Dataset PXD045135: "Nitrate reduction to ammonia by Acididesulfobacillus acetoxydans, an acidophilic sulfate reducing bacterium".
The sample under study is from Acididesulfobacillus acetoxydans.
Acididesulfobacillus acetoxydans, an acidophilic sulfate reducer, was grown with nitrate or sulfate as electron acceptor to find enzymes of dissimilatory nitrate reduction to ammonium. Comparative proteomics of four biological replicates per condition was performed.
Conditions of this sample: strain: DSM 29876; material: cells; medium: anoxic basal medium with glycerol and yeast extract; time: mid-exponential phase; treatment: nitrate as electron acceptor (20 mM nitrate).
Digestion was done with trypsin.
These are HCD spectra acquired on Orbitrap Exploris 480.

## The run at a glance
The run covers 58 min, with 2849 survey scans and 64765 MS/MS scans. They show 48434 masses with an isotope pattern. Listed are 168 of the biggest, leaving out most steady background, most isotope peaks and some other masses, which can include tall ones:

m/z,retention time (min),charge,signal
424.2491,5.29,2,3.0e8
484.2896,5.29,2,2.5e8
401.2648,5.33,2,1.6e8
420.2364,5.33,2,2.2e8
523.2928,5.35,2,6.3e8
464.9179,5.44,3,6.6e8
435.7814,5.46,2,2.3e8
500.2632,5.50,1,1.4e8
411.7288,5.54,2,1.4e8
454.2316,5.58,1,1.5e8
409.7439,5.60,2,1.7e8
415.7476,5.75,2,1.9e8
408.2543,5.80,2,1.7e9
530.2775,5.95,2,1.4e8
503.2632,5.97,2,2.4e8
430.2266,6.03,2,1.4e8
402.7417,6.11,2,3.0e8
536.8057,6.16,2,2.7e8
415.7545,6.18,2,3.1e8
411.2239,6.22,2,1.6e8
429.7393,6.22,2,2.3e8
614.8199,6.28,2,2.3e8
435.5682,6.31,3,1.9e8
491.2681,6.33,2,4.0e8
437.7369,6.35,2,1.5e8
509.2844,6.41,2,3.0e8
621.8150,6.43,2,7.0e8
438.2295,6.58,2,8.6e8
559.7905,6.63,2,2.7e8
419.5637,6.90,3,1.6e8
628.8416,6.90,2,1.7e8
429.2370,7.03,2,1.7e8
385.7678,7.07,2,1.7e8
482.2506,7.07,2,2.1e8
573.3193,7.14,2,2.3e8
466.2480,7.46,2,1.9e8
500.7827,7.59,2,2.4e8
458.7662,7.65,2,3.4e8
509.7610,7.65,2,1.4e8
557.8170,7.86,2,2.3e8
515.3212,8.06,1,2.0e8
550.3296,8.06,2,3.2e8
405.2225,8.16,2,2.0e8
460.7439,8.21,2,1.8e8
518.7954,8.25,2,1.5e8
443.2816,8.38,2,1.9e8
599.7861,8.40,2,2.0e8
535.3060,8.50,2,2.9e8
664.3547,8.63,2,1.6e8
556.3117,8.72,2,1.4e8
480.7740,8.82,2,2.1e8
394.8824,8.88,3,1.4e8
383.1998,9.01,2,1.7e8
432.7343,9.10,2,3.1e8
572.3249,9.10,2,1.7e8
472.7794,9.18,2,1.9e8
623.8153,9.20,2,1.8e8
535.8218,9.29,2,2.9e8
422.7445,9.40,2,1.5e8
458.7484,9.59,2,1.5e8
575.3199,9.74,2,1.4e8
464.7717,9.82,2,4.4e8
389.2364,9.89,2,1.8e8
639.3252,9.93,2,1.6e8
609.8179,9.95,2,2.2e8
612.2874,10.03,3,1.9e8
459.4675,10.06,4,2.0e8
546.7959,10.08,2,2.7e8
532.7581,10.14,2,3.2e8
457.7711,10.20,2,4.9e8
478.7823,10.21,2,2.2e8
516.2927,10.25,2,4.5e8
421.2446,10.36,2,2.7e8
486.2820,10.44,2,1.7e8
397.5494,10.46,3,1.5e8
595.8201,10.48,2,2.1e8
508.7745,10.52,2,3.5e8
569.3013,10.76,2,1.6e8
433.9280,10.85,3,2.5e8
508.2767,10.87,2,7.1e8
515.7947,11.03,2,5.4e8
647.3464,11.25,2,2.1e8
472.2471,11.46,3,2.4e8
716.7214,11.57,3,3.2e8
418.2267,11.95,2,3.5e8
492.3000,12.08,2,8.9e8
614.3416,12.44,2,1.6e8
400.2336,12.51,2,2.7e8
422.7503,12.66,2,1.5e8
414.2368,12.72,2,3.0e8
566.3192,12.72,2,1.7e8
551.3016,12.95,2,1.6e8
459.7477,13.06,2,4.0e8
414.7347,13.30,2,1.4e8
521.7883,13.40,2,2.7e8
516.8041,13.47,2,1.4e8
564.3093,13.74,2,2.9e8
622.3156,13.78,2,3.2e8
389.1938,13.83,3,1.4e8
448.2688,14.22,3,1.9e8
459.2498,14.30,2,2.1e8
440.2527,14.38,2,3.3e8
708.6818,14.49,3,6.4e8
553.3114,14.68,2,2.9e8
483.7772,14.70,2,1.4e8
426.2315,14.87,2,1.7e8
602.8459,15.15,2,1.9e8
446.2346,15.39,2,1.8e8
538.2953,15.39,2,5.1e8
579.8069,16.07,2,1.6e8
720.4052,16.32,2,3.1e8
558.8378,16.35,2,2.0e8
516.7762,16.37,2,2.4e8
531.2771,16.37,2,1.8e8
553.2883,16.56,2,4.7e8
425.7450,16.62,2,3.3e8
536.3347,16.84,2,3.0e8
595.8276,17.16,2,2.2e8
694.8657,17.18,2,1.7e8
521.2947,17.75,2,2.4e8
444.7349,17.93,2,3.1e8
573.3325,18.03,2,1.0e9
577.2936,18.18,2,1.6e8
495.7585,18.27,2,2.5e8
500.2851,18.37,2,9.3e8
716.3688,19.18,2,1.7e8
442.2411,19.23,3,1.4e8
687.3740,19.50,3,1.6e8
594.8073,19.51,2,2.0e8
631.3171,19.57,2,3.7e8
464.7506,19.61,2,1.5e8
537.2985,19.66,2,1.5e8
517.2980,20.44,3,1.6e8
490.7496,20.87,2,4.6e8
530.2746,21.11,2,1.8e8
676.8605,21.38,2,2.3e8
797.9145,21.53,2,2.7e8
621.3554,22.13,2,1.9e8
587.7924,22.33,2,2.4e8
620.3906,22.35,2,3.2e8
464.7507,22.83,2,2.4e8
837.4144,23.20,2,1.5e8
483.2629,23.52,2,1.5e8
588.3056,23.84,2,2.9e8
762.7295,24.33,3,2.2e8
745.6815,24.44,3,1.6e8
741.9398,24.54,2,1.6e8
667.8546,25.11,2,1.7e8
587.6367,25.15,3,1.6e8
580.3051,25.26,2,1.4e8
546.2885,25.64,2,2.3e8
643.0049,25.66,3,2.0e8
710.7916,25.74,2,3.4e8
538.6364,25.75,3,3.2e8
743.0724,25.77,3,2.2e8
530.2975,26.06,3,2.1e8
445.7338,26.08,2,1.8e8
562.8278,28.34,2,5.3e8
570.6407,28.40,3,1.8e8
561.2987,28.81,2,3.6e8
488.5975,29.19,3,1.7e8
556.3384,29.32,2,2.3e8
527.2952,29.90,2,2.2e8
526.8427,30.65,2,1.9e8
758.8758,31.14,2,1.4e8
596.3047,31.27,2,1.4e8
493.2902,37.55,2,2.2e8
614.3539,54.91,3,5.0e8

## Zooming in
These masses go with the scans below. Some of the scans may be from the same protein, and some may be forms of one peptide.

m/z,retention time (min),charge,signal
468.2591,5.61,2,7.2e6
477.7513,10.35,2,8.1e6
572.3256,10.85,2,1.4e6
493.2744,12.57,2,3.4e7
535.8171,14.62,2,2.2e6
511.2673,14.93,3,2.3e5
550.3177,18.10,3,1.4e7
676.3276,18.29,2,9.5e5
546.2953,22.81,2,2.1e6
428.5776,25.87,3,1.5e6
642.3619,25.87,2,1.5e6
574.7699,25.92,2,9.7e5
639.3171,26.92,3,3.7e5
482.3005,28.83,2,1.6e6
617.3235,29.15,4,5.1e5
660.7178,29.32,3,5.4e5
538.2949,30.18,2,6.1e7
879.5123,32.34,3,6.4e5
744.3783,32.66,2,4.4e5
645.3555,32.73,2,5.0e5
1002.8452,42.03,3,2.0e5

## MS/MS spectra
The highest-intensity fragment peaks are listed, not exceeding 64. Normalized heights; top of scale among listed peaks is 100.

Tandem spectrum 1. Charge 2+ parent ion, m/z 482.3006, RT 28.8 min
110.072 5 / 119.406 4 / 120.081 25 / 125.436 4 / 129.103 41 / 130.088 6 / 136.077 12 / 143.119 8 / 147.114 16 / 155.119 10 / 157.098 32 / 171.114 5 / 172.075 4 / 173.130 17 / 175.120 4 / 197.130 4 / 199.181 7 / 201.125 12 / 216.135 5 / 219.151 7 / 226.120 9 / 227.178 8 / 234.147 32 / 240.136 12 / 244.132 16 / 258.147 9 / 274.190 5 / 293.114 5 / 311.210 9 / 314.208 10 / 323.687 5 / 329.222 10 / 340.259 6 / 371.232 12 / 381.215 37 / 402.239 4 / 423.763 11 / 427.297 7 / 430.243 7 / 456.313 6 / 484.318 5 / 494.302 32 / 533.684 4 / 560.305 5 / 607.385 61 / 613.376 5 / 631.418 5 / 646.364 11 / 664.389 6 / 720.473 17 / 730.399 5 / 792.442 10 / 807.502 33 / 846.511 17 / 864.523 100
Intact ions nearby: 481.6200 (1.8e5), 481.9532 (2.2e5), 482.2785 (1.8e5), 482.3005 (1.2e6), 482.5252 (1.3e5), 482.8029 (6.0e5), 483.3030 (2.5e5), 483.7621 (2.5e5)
Assignment: VGSILLFSK (99%)
Protein: Chorismate dehydratase (mqnA, A0A8S0WXP0)
Peak assignments: 864.523 (y8), 607.385 (y5), 129.103 (a2), 381.215 (y3), 807.502 (y7), 494.302 (y4), 234.147 (y2), 157.098 (b2), 120.081 (Imm-F), 173.130 (internal-SI-CO), 846.511 (y8-H2O), 720.473 (y6), 244.132 (b3), 147.114 (y1), 201.125 (internal-SI), 240.136 (internal-GSI-H2O), 371.232 (internal-GSIL), 423.763 (y8-H2O++), 314.208 (internal-SIL), 226.120 (b3-H2O), 258.147 (internal-GSI), 227.178 (internal-IL), 427.297 (internal-SILL), 199.181 (internal-IL-CO), 130.088 (y1-NH3), 340.259 (internal-ILL), 216.135 (a3)

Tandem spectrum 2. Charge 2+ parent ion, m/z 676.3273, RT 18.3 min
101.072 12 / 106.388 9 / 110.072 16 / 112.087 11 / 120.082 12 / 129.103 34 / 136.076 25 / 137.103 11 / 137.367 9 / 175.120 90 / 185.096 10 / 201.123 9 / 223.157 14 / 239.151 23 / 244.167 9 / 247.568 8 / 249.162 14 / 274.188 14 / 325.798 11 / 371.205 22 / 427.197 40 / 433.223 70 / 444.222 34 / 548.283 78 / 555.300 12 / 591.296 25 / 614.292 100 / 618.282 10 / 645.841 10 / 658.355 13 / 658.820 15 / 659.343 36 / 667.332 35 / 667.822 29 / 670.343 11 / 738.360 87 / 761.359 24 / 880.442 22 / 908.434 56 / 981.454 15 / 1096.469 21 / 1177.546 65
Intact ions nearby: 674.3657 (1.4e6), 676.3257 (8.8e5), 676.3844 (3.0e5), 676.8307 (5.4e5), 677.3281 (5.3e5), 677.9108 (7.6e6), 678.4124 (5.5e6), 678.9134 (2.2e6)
Assignment: VRDQDFFPGDR (99%)
Protein: Small ribosomal subunit biogenesis GTPase RsgA (rsgA, A0A8S0X0T0)
Peak assignments: 614.292 (b5), 175.120 (y1), 738.360 (y6), 1177.546 (b10), 908.434 (b7), 427.197 (y7++), 444.222 (y4), 667.822 (precursor-NH3++), 591.296 (y5), 761.359 (b6), 239.151 (b2-NH3), 371.205 (b3), 1096.469 (y9), 981.454 (y8), 101.072 (Imm-Q), 120.082 (Imm-F), 112.087 (Imm-R-NH3), 618.282 (y10-NH3++)

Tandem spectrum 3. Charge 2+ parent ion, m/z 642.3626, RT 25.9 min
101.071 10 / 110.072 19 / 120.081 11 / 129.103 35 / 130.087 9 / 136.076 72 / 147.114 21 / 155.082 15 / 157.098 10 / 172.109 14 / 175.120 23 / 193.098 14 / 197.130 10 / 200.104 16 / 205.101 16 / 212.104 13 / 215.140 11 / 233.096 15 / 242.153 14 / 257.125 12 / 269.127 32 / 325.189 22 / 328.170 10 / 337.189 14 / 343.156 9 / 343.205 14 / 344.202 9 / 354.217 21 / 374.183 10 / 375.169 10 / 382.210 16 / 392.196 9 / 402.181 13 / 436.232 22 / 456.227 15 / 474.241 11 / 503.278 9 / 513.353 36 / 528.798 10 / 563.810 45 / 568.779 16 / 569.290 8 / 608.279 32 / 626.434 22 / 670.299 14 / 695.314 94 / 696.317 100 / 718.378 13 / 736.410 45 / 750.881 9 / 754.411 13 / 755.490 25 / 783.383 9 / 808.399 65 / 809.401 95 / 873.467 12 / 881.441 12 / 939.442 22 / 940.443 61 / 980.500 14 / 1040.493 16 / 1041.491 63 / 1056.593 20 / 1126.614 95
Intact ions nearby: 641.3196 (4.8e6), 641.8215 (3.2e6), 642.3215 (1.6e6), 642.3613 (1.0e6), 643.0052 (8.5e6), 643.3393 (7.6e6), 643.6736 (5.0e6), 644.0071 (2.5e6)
Assignment: AGVDWEIPLKR (90%)
Protein: GrpB/Dephospho-CoA kinase (DEACI_0239, A0A8S0VVJ2)
Peak assignments: 513.353 (y4), 755.490 (y6), 175.120 (y1), 626.434 (y5), 1056.593 (y8), 528.798 (y8++), 101.071 (a2), 343.156 (b4)
Probable second peptide in the scan: AGITMISGDFNR/2 at m/z 641.32, with 242.153 (b3), 436.232 (y3), 474.241 (b5), 608.279 (y5), 695.314 (y6), 808.399 (y7), 939.442 (y8), 1040.493 (y9)

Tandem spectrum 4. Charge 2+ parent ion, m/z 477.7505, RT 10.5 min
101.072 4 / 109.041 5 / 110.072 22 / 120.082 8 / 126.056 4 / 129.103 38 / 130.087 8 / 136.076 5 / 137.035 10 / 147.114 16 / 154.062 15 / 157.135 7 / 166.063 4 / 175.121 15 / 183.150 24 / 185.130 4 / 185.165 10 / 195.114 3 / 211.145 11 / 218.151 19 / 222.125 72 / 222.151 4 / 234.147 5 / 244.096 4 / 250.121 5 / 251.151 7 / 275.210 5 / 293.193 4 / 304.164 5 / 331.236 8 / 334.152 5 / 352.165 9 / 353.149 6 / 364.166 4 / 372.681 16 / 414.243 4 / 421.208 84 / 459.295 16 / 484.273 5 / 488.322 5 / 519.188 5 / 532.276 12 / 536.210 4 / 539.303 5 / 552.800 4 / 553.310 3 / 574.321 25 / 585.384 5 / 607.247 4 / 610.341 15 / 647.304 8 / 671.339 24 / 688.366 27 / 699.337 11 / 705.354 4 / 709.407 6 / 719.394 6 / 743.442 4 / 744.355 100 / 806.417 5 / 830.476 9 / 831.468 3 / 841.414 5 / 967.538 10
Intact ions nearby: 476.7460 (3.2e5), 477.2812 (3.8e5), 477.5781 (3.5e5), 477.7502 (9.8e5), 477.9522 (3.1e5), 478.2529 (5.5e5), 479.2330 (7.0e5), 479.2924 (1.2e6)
Assignment: LPPDVEER (99%)
Protein: Uracil phosphoribosyltransferase (upp, A0A8S0W1Q9)
Peak assignments: 744.355 (y6), 421.208 (y7++), 183.150 (a2), 372.681 (y6++), 175.121 (y1), 532.276 (y4), 211.145 (b2), 647.304 (y5), 304.164 (y2), 841.414 (y7), 364.166 (y6-NH3++)
Probable second peptide in the scan: IVIHHSASPTVLR/3 at m/z 477.28, with 488.322 (y4), 743.442 (y7), 830.476 (y8), 967.538 (y9)

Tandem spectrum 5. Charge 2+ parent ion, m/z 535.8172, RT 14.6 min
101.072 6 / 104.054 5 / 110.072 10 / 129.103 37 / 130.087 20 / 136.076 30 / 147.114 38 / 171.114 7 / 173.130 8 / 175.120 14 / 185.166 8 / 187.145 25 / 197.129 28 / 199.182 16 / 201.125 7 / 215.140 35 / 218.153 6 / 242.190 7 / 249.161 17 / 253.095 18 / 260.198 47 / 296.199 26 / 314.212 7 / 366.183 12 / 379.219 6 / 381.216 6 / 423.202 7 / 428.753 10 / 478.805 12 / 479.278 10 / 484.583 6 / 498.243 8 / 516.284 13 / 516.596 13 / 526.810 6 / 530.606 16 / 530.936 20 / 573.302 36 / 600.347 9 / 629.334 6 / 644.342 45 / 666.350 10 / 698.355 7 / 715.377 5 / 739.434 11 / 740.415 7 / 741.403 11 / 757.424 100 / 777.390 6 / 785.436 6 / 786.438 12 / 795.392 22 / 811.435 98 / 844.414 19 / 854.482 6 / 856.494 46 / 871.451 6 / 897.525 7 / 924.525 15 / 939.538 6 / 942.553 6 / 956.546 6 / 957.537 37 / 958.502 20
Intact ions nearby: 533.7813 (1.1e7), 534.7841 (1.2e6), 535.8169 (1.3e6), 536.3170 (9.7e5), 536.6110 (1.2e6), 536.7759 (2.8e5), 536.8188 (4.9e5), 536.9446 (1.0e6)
Assignment: ITVLAGPSGAGK (98%)
Protein: Small ribosomal subunit biogenesis GTPase RsgA (rsgA, A0A8S0X0T0)
Peak assignments: 757.424 (y9), 856.494 (y10), 644.342 (y8), 147.114 (y1), 957.537 (y11), 129.103 (y1-H2O), 573.302 (y7), 215.140 (b2), 197.129 (b2-H2O), 296.199 (b3-H2O), 187.145 (a2), 130.087 (y1-NH3), 924.525 (b11), 516.284 (y6), 739.434 (b8), 428.753 (y10++), 479.278 (y11++), 173.130 (internal-TV-CO), 201.125 (internal-TV), 314.212 (b3), 939.538 (y11-H2O), 379.219 (y9++), 526.810 (precursor-H2O++)

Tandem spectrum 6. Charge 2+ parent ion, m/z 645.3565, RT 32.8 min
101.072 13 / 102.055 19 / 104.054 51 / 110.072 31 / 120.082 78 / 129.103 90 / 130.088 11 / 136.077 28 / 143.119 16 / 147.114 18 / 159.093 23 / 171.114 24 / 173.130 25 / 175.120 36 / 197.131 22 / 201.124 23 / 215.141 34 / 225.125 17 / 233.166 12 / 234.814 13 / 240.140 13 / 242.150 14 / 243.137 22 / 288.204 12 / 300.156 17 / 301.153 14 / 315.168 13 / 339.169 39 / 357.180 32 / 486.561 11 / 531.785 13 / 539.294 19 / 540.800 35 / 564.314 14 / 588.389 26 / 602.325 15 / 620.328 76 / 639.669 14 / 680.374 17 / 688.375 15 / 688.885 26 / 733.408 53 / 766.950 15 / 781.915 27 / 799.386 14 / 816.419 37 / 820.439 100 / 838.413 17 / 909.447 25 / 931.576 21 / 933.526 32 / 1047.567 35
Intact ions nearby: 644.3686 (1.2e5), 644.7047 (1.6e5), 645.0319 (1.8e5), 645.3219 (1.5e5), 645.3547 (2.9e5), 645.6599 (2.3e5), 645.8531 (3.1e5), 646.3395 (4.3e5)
Assignment: ELNLSIGGMSLR (90%)
Protein: Metallo-beta-lactamase superfamily (DEACI_1903, A0A8S0W7X5)
Peak assignments: 820.439 (y8), 620.328 (y6), 733.408 (y7), 104.054 (Imm-M), 339.169 (b3-H2O), 175.120 (y1), 1047.567 (y10), 215.141 (a2), 933.526 (y9), 357.180 (b3), 243.137 (b2), 102.055 (a1), 539.294 (b5-H2O), 225.125 (b2-H2O), 315.168 (internal-NLS), 288.204 (y2)

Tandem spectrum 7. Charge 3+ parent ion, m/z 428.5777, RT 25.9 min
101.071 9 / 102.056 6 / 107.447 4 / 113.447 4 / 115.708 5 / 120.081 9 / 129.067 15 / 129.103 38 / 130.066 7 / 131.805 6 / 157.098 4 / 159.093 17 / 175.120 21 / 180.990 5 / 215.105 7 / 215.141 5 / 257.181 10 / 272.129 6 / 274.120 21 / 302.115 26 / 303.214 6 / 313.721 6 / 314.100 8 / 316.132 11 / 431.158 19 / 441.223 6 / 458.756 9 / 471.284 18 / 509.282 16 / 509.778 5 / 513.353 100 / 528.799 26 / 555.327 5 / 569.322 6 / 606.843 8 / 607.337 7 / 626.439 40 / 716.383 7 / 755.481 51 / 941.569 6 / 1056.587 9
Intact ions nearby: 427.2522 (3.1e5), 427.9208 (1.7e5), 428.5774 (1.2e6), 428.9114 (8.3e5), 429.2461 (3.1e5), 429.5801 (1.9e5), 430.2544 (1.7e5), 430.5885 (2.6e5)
The same neutral mass as scan 3, in a different charge state and at about the same time. The peaks in common include that scan's y1, y4, y5, y6, y8 and y8++.
Assignment: AGVDWEIPLKR (99%)
Protein: GrpB/Dephospho-CoA kinase (DEACI_0239, A0A8S0VVJ2)
Peak assignments: 513.353 (y4), 755.481 (y6), 626.439 (y5), 129.103 (internal-GV-CO), 302.115 (internal-DW), 528.799 (y8++), 175.120 (y1), 274.120 (internal-DW-CO), 431.158 (internal-DWE), 471.284 (y7++), 159.093 (Imm-W), 129.067 (b2), 316.132 (internal-WE), 257.181 (y4++), 1056.587 (y8), 101.071 (a2), 606.843 (y10++), 215.105 (internal-VD), 569.322 (y9-H2O++), 303.214 (y2), 313.721 (y5++), 102.056 (Imm-E), 941.569 (y7), 157.098 (internal-GV)

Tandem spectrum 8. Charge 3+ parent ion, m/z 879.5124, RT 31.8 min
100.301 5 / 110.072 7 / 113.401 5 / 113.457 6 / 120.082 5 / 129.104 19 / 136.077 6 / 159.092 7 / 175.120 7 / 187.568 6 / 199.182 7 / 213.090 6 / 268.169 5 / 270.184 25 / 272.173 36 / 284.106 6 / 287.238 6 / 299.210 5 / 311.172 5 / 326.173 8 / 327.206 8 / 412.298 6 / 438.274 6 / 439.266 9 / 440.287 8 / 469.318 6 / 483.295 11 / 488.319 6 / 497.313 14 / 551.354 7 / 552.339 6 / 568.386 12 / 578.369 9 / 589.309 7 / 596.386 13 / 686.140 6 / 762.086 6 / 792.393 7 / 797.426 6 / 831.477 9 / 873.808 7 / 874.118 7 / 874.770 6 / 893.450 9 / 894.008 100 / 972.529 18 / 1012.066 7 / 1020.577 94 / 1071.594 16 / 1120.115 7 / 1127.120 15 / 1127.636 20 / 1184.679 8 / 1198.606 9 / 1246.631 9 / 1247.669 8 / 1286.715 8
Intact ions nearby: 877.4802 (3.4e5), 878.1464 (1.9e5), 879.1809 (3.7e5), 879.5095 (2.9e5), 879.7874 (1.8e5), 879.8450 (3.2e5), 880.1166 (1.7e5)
Assignment: no reliable match

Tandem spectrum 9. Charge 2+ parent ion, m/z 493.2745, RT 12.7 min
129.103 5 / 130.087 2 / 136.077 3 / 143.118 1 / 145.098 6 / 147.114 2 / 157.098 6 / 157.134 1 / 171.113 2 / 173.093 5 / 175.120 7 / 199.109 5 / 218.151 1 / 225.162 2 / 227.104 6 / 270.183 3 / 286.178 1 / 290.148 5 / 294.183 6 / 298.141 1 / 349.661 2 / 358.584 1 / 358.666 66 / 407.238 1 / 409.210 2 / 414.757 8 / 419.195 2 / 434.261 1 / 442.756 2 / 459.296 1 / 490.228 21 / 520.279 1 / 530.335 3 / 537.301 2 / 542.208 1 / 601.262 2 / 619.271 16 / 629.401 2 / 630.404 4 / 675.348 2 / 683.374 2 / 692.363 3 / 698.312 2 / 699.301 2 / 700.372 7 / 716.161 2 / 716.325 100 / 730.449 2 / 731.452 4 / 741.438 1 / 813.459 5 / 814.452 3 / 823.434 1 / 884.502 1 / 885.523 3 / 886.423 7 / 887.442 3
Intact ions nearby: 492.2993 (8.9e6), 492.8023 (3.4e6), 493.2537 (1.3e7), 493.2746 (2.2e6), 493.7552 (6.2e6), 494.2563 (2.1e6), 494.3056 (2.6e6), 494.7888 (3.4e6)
Assignment: TAIYKDFK (90%)
Protein: Control of competence regulator ComK, YlbF/YmcA (DEACI_0469, A0A8S0X373)
Peak assignments: 700.372 (y5), 145.098 (a2), 294.183 (y2), 129.103 (y1-H2O), 813.459 (y6), 173.093 (b2), 136.077 (Imm-Y), 692.363 (b6), 147.114 (y1), 537.301 (y4), 130.087 (y1-NH3), 409.210 (y3), 442.756 (y7++), 675.348 (b6-NH3), 520.279 (y4-NH3), 407.238 (y6++), 286.178 (b3), 884.502 (y7)
Probable second peptide in the scan: VGIPEAEDR/2 at m/z 493.25, with 157.098 (b2), 175.120 (y1), 270.183 (b3), 290.148 (y2), 490.228 (y4), 619.271 (y5), 716.325 (y6)

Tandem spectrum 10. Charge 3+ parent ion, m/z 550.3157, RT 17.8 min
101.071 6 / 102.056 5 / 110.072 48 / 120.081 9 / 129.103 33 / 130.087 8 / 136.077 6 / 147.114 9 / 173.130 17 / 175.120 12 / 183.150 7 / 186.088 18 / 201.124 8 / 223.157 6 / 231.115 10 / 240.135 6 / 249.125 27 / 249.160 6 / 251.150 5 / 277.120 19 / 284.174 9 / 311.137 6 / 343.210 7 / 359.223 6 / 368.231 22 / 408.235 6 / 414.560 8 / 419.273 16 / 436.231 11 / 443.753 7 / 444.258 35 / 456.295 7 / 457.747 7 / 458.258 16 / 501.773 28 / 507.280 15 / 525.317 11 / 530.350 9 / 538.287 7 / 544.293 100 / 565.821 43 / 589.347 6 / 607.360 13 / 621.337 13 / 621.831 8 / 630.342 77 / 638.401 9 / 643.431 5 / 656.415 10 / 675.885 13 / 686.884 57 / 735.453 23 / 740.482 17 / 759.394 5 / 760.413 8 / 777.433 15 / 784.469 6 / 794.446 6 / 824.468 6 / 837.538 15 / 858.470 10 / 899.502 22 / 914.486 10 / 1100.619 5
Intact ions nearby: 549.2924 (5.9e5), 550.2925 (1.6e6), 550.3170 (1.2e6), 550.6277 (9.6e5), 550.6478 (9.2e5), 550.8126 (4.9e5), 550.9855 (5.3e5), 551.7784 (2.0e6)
Assignment: ANLHILDHPLIQHK (99%)
Protein: Uracil phosphoribosyltransferase (upp, A0A8S0W1Q9)
Peak assignments: 110.072 (Imm-H), 129.103 (y1-H2O), 735.453 (y6), 368.231 (y6++), 186.088 (b2), 777.433 (b7), 675.885 (y11++), 607.360 (y10++), 436.231 (b4), 525.317 (y4), 914.486 (b8), 638.401 (y5), 147.114 (y1), 284.174 (y2), 760.413 (b7-NH3), 130.087 (y1-NH3), 457.747 (b8++), 589.347 (internal-PLIQH), 101.071 (Imm-Q), 408.235 (a4), 1100.619 (y9)

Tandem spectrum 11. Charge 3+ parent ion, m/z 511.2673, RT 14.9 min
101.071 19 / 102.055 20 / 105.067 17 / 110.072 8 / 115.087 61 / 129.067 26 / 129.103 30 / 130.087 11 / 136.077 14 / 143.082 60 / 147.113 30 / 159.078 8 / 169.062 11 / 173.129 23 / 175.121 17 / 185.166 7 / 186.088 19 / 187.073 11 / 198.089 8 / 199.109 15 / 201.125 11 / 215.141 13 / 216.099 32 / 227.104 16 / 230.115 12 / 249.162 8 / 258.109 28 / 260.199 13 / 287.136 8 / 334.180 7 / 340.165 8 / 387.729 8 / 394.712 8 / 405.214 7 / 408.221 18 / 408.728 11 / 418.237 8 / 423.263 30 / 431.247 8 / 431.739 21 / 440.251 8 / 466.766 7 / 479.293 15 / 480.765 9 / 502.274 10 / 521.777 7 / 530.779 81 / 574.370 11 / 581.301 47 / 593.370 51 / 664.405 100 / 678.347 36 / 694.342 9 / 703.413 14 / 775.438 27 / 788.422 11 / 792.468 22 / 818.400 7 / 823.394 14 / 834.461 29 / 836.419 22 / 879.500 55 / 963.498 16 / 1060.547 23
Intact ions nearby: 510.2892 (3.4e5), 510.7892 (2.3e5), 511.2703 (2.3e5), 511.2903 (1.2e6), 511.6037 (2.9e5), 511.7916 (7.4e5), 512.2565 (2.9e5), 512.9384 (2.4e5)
Assignment: AGEITPEMETVAKR (99%)
Protein: Phosphomethylpyrimidine synthase (DEACI_0775, A0A8S0Y1Z0)
Peak assignments: 530.779 (y9++), 581.301 (y10++), 834.461 (y7), 258.109 (b3), 129.067 (b2), 1060.547 (y9), 102.055 (Imm-E), 101.071 (a2), 175.121 (y1), 963.498 (y8), 703.413 (y6), 230.115 (a3), 408.728 (y7-H2O++), 574.370 (y5), 521.777 (y9-H2O++)
Probable second peptide in the scan: AASQAGIYIK/2 at m/z 511.29, with 143.082 (b2), 147.113 (y1), 260.199 (y2), 423.263 (y3), 593.370 (y5), 664.405 (y6), 792.468 (y7), 879.500 (y8)

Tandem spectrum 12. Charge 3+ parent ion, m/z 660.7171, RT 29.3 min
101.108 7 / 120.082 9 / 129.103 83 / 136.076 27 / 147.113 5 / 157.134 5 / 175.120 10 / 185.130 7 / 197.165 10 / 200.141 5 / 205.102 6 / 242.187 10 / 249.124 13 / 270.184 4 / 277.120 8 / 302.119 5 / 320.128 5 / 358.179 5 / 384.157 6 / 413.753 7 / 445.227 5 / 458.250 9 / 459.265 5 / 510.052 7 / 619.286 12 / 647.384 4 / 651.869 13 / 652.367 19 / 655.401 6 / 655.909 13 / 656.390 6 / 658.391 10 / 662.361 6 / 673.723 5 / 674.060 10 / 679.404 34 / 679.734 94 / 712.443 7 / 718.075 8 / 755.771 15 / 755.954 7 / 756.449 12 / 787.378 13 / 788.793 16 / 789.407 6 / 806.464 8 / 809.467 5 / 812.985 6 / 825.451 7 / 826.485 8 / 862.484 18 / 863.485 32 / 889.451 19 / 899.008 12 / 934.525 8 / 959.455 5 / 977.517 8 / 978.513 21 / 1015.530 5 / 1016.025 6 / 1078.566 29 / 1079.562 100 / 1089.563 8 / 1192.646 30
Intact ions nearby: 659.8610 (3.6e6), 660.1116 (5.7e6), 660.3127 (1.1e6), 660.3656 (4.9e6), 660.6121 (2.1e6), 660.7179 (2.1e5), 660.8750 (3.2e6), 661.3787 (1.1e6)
Assignment: LAGDNSLTVVAPVLAVERR (60%)
Protein: Transcription-repair-coupling factor (mfd, A0A8S0XAI6), if the peptide is right
Peak assignments: 175.120 (y1), 185.130 (b2), 655.401 (y12++), 157.134 (a2)

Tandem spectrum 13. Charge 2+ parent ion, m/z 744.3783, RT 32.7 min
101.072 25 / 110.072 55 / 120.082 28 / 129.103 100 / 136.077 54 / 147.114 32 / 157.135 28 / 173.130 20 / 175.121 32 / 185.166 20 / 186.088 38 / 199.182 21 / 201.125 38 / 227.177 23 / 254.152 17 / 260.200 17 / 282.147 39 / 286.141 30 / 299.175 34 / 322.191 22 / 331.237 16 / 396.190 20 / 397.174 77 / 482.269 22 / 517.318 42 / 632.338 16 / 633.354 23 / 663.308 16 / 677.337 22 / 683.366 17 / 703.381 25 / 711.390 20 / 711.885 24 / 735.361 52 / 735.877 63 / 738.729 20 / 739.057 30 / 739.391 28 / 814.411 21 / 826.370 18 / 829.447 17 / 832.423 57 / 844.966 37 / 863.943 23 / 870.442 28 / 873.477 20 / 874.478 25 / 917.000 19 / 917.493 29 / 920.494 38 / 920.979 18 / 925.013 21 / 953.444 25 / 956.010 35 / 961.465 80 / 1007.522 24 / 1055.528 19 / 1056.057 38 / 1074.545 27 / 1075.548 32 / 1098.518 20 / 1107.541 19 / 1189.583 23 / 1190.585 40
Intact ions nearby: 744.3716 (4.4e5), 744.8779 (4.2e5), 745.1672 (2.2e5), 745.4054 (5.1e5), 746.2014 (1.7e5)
Assignment: QGLDIEEADWALK (99%)
Protein: Transcription-repair-coupling factor (mfd, A0A8S0XAI6)
Peak assignments: 129.103 (y1-H2O), 961.465 (y8), 397.174 (b4-NH3), 735.877 (precursor-NH3++), 832.423 (y7), 735.361 (precursor-H2O++), 517.318 (y4), 282.147 (b3-NH3), 186.088 (b2), 299.175 (b3), 1075.548 (y9 isotope), 147.114 (y1), 286.141 (internal-GLD), 1074.545 (y9), 953.444 (b9-H2O), 703.381 (y6), 101.072 (a1), 1189.583 (y10), 814.411 (y7-H2O), 396.190 (b4-H2O), 260.200 (y2), 632.338 (y5), 331.237 (y3)

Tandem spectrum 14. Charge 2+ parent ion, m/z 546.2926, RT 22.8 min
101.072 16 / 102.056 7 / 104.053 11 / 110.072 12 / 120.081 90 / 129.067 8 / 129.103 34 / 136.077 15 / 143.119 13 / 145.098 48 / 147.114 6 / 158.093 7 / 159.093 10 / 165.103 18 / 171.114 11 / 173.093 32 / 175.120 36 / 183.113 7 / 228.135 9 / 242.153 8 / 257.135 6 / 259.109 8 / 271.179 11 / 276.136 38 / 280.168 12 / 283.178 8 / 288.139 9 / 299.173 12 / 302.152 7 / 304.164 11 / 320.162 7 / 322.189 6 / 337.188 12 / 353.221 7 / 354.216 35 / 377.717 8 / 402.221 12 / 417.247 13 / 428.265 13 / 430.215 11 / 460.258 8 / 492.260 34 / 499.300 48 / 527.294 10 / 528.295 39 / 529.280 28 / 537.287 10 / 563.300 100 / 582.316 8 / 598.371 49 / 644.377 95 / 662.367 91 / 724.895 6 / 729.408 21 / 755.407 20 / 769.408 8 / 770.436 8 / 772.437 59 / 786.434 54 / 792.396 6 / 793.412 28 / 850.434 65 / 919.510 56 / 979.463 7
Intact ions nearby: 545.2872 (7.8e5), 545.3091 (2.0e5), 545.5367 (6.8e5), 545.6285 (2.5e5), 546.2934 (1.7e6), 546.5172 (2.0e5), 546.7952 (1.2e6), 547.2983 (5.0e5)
Assignment: AGLGMVAGM(+15.99)LR (99%)
Protein: Uracil phosphoribosyltransferase (upp, A0A8S0W1Q9)
Peak assignments: 563.300 (y5), 662.367 (y6), 850.434 (y8), 786.434 (y8-CH4SO), 598.371 (y6-CH4SO), 499.300 (y5-CH4SO), 175.120 (y1), 492.260 (y4), 793.412 (y7), 529.280 (b6), 729.408 (y7-CH4SO), 101.072 (a2), 428.265 (y4-CH4SO), 402.221 (a5), 299.173 (b4), 430.215 (b5), 104.053 (Imm-M), 271.179 (y2-NH3), 537.287 (precursor-H2O++), 288.139 (internal-GMV), 228.135 (internal-GLG), 242.153 (b3), 582.316 (b7-H2O), 129.067 (b2), 158.093 (y1-NH3)
Probable second peptide in the scan: TAFQVQLER/2 at m/z 546.30, with 173.093 (b2), 304.164 (y2), 320.162 (b3), 417.247 (y3), 644.377 (y5), 772.437 (y6), 919.510 (y7)

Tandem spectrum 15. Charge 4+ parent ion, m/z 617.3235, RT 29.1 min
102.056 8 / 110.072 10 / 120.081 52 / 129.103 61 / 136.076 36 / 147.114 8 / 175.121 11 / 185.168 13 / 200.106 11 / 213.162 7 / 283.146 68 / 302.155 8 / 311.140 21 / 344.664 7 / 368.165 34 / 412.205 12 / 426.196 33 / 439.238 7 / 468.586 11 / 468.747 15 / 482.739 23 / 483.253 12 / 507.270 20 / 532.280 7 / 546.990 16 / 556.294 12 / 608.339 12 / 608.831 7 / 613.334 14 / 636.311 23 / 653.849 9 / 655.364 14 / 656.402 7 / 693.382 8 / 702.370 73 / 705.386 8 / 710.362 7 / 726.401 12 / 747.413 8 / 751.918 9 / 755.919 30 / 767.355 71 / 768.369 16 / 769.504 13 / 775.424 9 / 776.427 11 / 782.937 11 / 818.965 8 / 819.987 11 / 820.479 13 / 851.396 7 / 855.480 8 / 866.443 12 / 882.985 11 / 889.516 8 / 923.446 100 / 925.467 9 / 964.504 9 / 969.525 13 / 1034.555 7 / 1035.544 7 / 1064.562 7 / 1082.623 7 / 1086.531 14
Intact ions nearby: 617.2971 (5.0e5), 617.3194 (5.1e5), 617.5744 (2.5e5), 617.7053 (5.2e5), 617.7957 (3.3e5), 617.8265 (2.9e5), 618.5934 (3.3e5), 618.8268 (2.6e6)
Assignment: HLNEHGYIVPGLGDAGDRLFGTK (90%)
Protein: Uracil phosphoribosyltransferase (upp, A0A8S0W1Q9)
Peak assignments: 702.370 (y14++), 129.103 (y1-H2O), 120.081 (Imm-F), 136.076 (Imm-Y), 426.196 (b7++), 482.739 (b8++), 468.586 (y14+++), 110.072 (Imm-H), 751.918 (y15++), 653.849 (y13++), 147.114 (y1), 102.056 (Imm-E), 851.396 (b7), 344.664 (b6++), 532.280 (b9++)
Probable second peptide in the scan: FYGVMEGQFR/2 at m/z 617.29, with 175.121 (y1), 311.140 (b2), 368.165 (b3), 507.270 (y4), 636.311 (y5), 767.355 (y6), 923.446 (y8)

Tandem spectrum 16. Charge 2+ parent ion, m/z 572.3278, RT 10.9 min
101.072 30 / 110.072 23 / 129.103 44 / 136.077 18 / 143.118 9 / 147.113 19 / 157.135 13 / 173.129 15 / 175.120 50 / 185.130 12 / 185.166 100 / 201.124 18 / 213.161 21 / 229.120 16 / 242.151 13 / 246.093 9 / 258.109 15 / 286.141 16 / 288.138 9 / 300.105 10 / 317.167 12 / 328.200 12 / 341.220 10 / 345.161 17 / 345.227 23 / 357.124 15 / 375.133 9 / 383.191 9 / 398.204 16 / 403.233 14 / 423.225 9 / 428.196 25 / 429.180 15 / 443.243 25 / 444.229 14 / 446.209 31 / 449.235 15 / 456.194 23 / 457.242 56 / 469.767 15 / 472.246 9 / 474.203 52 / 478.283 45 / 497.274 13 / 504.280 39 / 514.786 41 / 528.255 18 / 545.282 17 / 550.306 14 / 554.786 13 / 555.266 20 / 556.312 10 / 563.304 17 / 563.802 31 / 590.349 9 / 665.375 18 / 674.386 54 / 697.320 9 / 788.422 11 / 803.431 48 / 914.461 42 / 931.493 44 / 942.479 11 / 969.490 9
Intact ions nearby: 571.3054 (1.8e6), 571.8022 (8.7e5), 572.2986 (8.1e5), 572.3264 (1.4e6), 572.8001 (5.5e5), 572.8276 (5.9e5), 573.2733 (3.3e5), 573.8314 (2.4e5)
Assignment: VIQEGITNAAK (99%)
Protein: histidine kinase (DEACI_0566, A0A8S0Y315)
Peak assignments: 185.166 (a2), 457.242 (y9-H2O++), 674.386 (y7), 803.431 (y8), 931.493 (y9), 129.103 (y1-H2O), 914.461 (y9-NH3), 504.280 (y5), 101.072 (Imm-Q), 213.161 (b2), 147.113 (y1), 201.124 (y2-NH3), 403.233 (y4), 341.220 (b3)

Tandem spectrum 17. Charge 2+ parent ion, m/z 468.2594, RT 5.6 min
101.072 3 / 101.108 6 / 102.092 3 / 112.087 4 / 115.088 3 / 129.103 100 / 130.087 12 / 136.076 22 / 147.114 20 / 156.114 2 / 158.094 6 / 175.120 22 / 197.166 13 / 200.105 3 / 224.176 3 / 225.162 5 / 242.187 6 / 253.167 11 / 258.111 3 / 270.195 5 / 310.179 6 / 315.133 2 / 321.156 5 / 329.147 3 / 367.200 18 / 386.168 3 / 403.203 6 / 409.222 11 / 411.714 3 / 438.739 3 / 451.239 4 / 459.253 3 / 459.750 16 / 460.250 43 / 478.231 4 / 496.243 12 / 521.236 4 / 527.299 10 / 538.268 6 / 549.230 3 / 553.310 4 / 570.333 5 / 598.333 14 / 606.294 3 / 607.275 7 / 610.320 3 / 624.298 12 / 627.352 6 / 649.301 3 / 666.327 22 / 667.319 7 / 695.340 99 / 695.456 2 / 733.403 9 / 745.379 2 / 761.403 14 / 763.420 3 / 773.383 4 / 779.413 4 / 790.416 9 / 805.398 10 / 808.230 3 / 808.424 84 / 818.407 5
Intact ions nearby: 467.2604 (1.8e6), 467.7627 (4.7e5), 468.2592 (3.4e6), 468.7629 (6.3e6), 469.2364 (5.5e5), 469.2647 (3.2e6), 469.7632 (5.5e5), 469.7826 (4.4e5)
Assignment: LRQEAYR (99%)
Protein: Control of competence regulator ComK, YlbF/YmcA (DEACI_0469, A0A8S0X373)
Peak assignments: 136.076 (Imm-Y), 666.327 (y5), 175.120 (y1), 459.750 (precursor-NH3++), 598.333 (b5), 761.403 (b6), 253.167 (b2-NH3), 409.222 (y3), 805.398 (y6-NH3), 527.299 (b4), 733.403 (a6), 538.268 (y4), 403.203 (y6-NH3++), 158.094 (y1-NH3), 321.156 (y2-NH3), 270.195 (b2), 112.087 (Imm-R-NH3), 521.236 (y4-NH3), 459.253 (precursor-H2O++), 411.714 (y6++), 649.301 (y5-NH3), 101.072 (Imm-Q), 329.147 (internal-QEA)

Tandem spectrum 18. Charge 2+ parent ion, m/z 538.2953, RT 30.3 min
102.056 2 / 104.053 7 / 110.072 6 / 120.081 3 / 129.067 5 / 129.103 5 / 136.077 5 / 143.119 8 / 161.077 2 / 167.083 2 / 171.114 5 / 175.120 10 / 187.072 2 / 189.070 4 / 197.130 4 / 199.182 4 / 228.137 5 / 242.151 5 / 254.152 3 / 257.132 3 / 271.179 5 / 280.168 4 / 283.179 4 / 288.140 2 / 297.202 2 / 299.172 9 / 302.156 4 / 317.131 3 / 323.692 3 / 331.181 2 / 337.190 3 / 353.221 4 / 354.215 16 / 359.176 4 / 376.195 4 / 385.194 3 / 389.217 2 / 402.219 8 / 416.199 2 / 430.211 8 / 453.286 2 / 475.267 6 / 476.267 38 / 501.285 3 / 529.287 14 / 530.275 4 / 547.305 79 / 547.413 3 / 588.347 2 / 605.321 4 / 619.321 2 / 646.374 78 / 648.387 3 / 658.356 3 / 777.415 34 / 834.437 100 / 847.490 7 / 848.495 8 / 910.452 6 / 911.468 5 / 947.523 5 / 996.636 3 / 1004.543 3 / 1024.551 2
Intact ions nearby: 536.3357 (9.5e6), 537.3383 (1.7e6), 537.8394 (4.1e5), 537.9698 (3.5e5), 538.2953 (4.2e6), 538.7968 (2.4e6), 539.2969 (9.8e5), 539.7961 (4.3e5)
Compared with scan 14, this peptide measures about 15.99 Da lighter. Shared peaks include that scan's b2, b3, b4, b5, b6 and y1. Moved by the same mass: that scan's y4 to 476.267, y5 to 547.305, y6 to 646.374, y7 to 777.415, y8 to 834.437.
Assignment: AGLGMVAGMLR (99%)
Protein: Uracil phosphoribosyltransferase (upp, A0A8S0W1Q9)
Peak assignments: 834.437 (y8), 547.305 (y5), 646.374 (y6), 476.267 (y4), 777.415 (y7), 529.287 (b6), 175.120 (y1), 299.172 (b4), 143.119 (internal-GL-CO), 402.219 (y3-NH3), 430.211 (b5), 104.053 (Imm-M), 271.179 (y2-NH3), 242.151 (b3), 228.137 (internal-GLG), 171.114 (internal-GL), 947.523 (y9), 129.067 (b2), 302.156 (internal-LGM), 530.275 (y5-NH3), 359.176 (internal-GLGM), 189.070 (internal-GM), 501.285 (a6), 323.692 (y6++), 1004.543 (y10), 288.140 (internal-GMV), 161.077 (internal-GM-CO), 389.217 (y7++)

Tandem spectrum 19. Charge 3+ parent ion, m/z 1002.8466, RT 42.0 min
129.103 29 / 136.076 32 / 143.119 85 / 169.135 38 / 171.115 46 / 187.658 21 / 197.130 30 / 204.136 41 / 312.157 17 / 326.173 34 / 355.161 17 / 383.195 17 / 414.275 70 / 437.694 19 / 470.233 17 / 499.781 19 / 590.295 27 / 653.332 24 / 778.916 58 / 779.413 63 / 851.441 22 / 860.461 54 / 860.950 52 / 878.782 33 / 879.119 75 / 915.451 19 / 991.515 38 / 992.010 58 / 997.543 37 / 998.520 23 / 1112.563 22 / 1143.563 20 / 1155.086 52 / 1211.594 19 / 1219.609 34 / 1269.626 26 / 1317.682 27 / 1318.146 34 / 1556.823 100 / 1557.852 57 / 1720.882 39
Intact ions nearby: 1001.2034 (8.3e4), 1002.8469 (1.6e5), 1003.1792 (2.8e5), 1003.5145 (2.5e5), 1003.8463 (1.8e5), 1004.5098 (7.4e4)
Assignment: GLSDPVEGGNVYVYPFSIDHGFELPLGK (90%)
Protein: Transcription-repair-coupling factor (mfd, A0A8S0XAI6)
Peak assignments: 1556.823 (y14), 143.119 (a2), 414.275 (y4), 779.413 (y14++ isotope), 778.916 (y14++), 992.010 (y17++ isotope), 860.461 (y15++), 1155.086 (y21++), 171.115 (b2), 204.136 (y2), 991.515 (y17++), 169.135 (internal-PV-CO), 997.543 (y9), 326.173 (internal-PVE), 1219.609 (y22++), 136.076 (Imm-Y), 197.130 (internal-PV), 129.103 (y1-H2O), 1317.682 (y24++), 1269.626 (b13-H2O), 1112.563 (y10), 851.441 (y15-H2O++), 383.195 (internal-PVEG), 470.233 (b5), 355.161 (b4-H2O), 312.157 (internal-DPV)

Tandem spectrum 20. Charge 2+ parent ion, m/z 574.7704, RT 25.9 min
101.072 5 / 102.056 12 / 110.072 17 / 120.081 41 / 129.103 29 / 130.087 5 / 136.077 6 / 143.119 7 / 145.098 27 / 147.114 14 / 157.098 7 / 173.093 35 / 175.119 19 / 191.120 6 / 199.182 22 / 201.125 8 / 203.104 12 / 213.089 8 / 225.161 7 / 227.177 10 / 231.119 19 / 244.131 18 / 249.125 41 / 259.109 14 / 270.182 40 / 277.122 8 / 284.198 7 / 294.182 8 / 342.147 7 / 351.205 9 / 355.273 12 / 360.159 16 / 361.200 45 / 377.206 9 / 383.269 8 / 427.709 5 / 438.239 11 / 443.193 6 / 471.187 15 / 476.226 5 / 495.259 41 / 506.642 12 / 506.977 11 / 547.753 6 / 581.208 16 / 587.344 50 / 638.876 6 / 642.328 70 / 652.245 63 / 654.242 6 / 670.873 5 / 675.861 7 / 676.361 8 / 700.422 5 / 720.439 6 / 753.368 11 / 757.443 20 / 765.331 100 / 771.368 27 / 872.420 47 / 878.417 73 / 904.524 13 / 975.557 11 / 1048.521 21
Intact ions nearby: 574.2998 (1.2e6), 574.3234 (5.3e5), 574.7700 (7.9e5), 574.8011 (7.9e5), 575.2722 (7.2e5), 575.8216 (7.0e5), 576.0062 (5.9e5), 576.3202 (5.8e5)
Assignment: EFTEFGSGFK (99%)
Protein: Transcription-repair-coupling factor (mfd, A0A8S0XAI6)
Peak assignments: 642.328 (y6), 872.420 (y8), 495.259 (y5), 120.081 (Imm-F), 249.125 (a2), 129.103 (y1-H2O), 771.368 (y7), 360.159 (b3-H2O), 147.114 (y1), 259.109 (b2-H2O), 102.056 (a1), 438.239 (y4), 753.368 (y7-H2O), 351.205 (y3), 277.122 (b2), 294.182 (y2), 130.087 (y1-NH3), 427.709 (y8-H2O++)
Probable second peptide in the scan: TAAFGIPITEK/2 at m/z 574.33, with 173.093 (b2), 244.131 (b3), 377.206 (y3), 587.344 (y5), 904.524 (y8), 975.557 (y9)

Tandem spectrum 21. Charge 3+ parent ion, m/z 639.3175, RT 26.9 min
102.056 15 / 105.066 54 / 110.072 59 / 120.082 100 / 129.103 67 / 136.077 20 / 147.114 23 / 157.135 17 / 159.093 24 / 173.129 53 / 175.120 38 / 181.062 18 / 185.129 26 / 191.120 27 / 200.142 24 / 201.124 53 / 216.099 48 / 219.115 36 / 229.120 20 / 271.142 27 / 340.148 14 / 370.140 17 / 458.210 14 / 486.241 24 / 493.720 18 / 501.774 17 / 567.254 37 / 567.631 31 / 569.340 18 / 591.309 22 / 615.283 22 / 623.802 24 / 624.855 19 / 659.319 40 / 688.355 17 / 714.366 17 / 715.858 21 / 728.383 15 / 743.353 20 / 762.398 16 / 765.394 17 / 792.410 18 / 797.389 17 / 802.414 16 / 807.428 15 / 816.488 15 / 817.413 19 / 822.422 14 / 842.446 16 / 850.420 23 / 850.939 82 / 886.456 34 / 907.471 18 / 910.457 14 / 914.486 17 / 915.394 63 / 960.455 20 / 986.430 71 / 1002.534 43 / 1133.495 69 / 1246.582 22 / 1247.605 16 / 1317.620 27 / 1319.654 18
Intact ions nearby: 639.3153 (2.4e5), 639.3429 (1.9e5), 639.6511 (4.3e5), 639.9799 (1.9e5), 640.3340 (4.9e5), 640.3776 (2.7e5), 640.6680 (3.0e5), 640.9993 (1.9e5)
Assignment: SQGNVIALFAGDQEHSSR (99%)
Protein: Transcription-repair-coupling factor (mfd, A0A8S0XAI6)
Peak assignments: 120.082 (Imm-F), 986.430 (y9), 1133.495 (y10), 915.394 (y8), 110.072 (Imm-H), 216.099 (b2), 659.319 (y12++), 175.120 (y1), 567.254 (y10++), 219.115 (internal-FA), 191.120 (internal-FA-CO), 271.142 (internal-GNV), 1317.620 (y12), 185.129 (internal-IA), 486.241 (y4), 623.802 (y11++), 1246.582 (y11), 615.283 (y5), 715.858 (y13++), 743.353 (y6), 493.720 (y9++), 157.135 (internal-IA-CO), 765.394 (y14++), 370.140 (b4-NH3), 102.056 (Imm-E), 822.422 (y15++)

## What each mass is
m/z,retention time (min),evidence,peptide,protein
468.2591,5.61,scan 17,LRQEAYR,"Control of competence regulator ComK, YlbF/YmcA (A0A8S0X373)"
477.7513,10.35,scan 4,LPPDVEER,upp
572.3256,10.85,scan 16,VIQEGITNAAK,histidine kinase (A0A8S0Y315)
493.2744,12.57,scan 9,TAIYKDFK,"Control of competence regulator ComK, YlbF/YmcA (A0A8S0X373)"
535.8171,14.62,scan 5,ITVLAGPSGAGK,rsgA
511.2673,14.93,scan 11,AGEITPEMETVAKR,Phosphomethylpyrimidine synthase (A0A8S0Y1Z0)
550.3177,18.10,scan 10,ANLHILDHPLIQHK,upp
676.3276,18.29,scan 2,VRDQDFFPGDR,rsgA
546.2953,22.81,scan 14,AGLGMVAGM(+15.99)LR,upp
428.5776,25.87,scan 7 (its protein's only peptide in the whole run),AGVDWEIPLKR,GrpB/Dephospho-CoA kinase (A0A8S0VVJ2) (rests on one peptide)
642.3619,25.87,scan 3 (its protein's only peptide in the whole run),AGVDWEIPLKR,GrpB/Dephospho-CoA kinase (A0A8S0VVJ2) (rests on one peptide)
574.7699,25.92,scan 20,EFTEFGSGFK,mfd
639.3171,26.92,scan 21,SQGNVIALFAGDQEHSSR,mfd
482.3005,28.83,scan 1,VGSILLFSK,mqnA
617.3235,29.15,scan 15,HLNEHGYIVPGLGDAGDRLFGTK,upp
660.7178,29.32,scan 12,LAGDNSLTVVAPVLAVERR (uncertain),"mfd, if the peptide is right"
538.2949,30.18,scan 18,AGLGMVAGMLR,upp
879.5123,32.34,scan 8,unlabelled,-
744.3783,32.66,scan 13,QGLDIEEADWALK,mfd
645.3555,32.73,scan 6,ELNLSIGGMSLR,Metallo-beta-lactamase superfamily (A0A8S0W7X5)
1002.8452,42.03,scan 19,GLSDPVEGGNVYVYPFSIDHGFELPLGK,mfd

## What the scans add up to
- Scans 2 and 5: 2 peptides of Small ribosomal subunit biogenesis GTPase RsgA (rsgA, A0A8S0X0T0). These scans cover residues 33-43 and 158-169 of its 290 residues.
- Scans 4, 10, 14, 15 and 18: 4 peptides of Uracil phosphoribosyltransferase (upp, A0A8S0W1Q9). These scans cover residues 2-15, 80-90, 118-125 and 187-209 of its 209 residues.
- Scans 9 and 17: 2 peptides of Control of competence regulator ComK, YlbF/YmcA (DEACI_0469, A0A8S0X373). These scans cover residues 21-28 and 50-56 of its 116 residues.
- Scans 13, 19, 20 and 21: 4 peptides of Transcription-repair-coupling factor (mfd, A0A8S0XAI6). These scans cover residues 10-22, 407-424, 440-467 and 964-973 of its 1179 residues. Scan 12 may belong here too.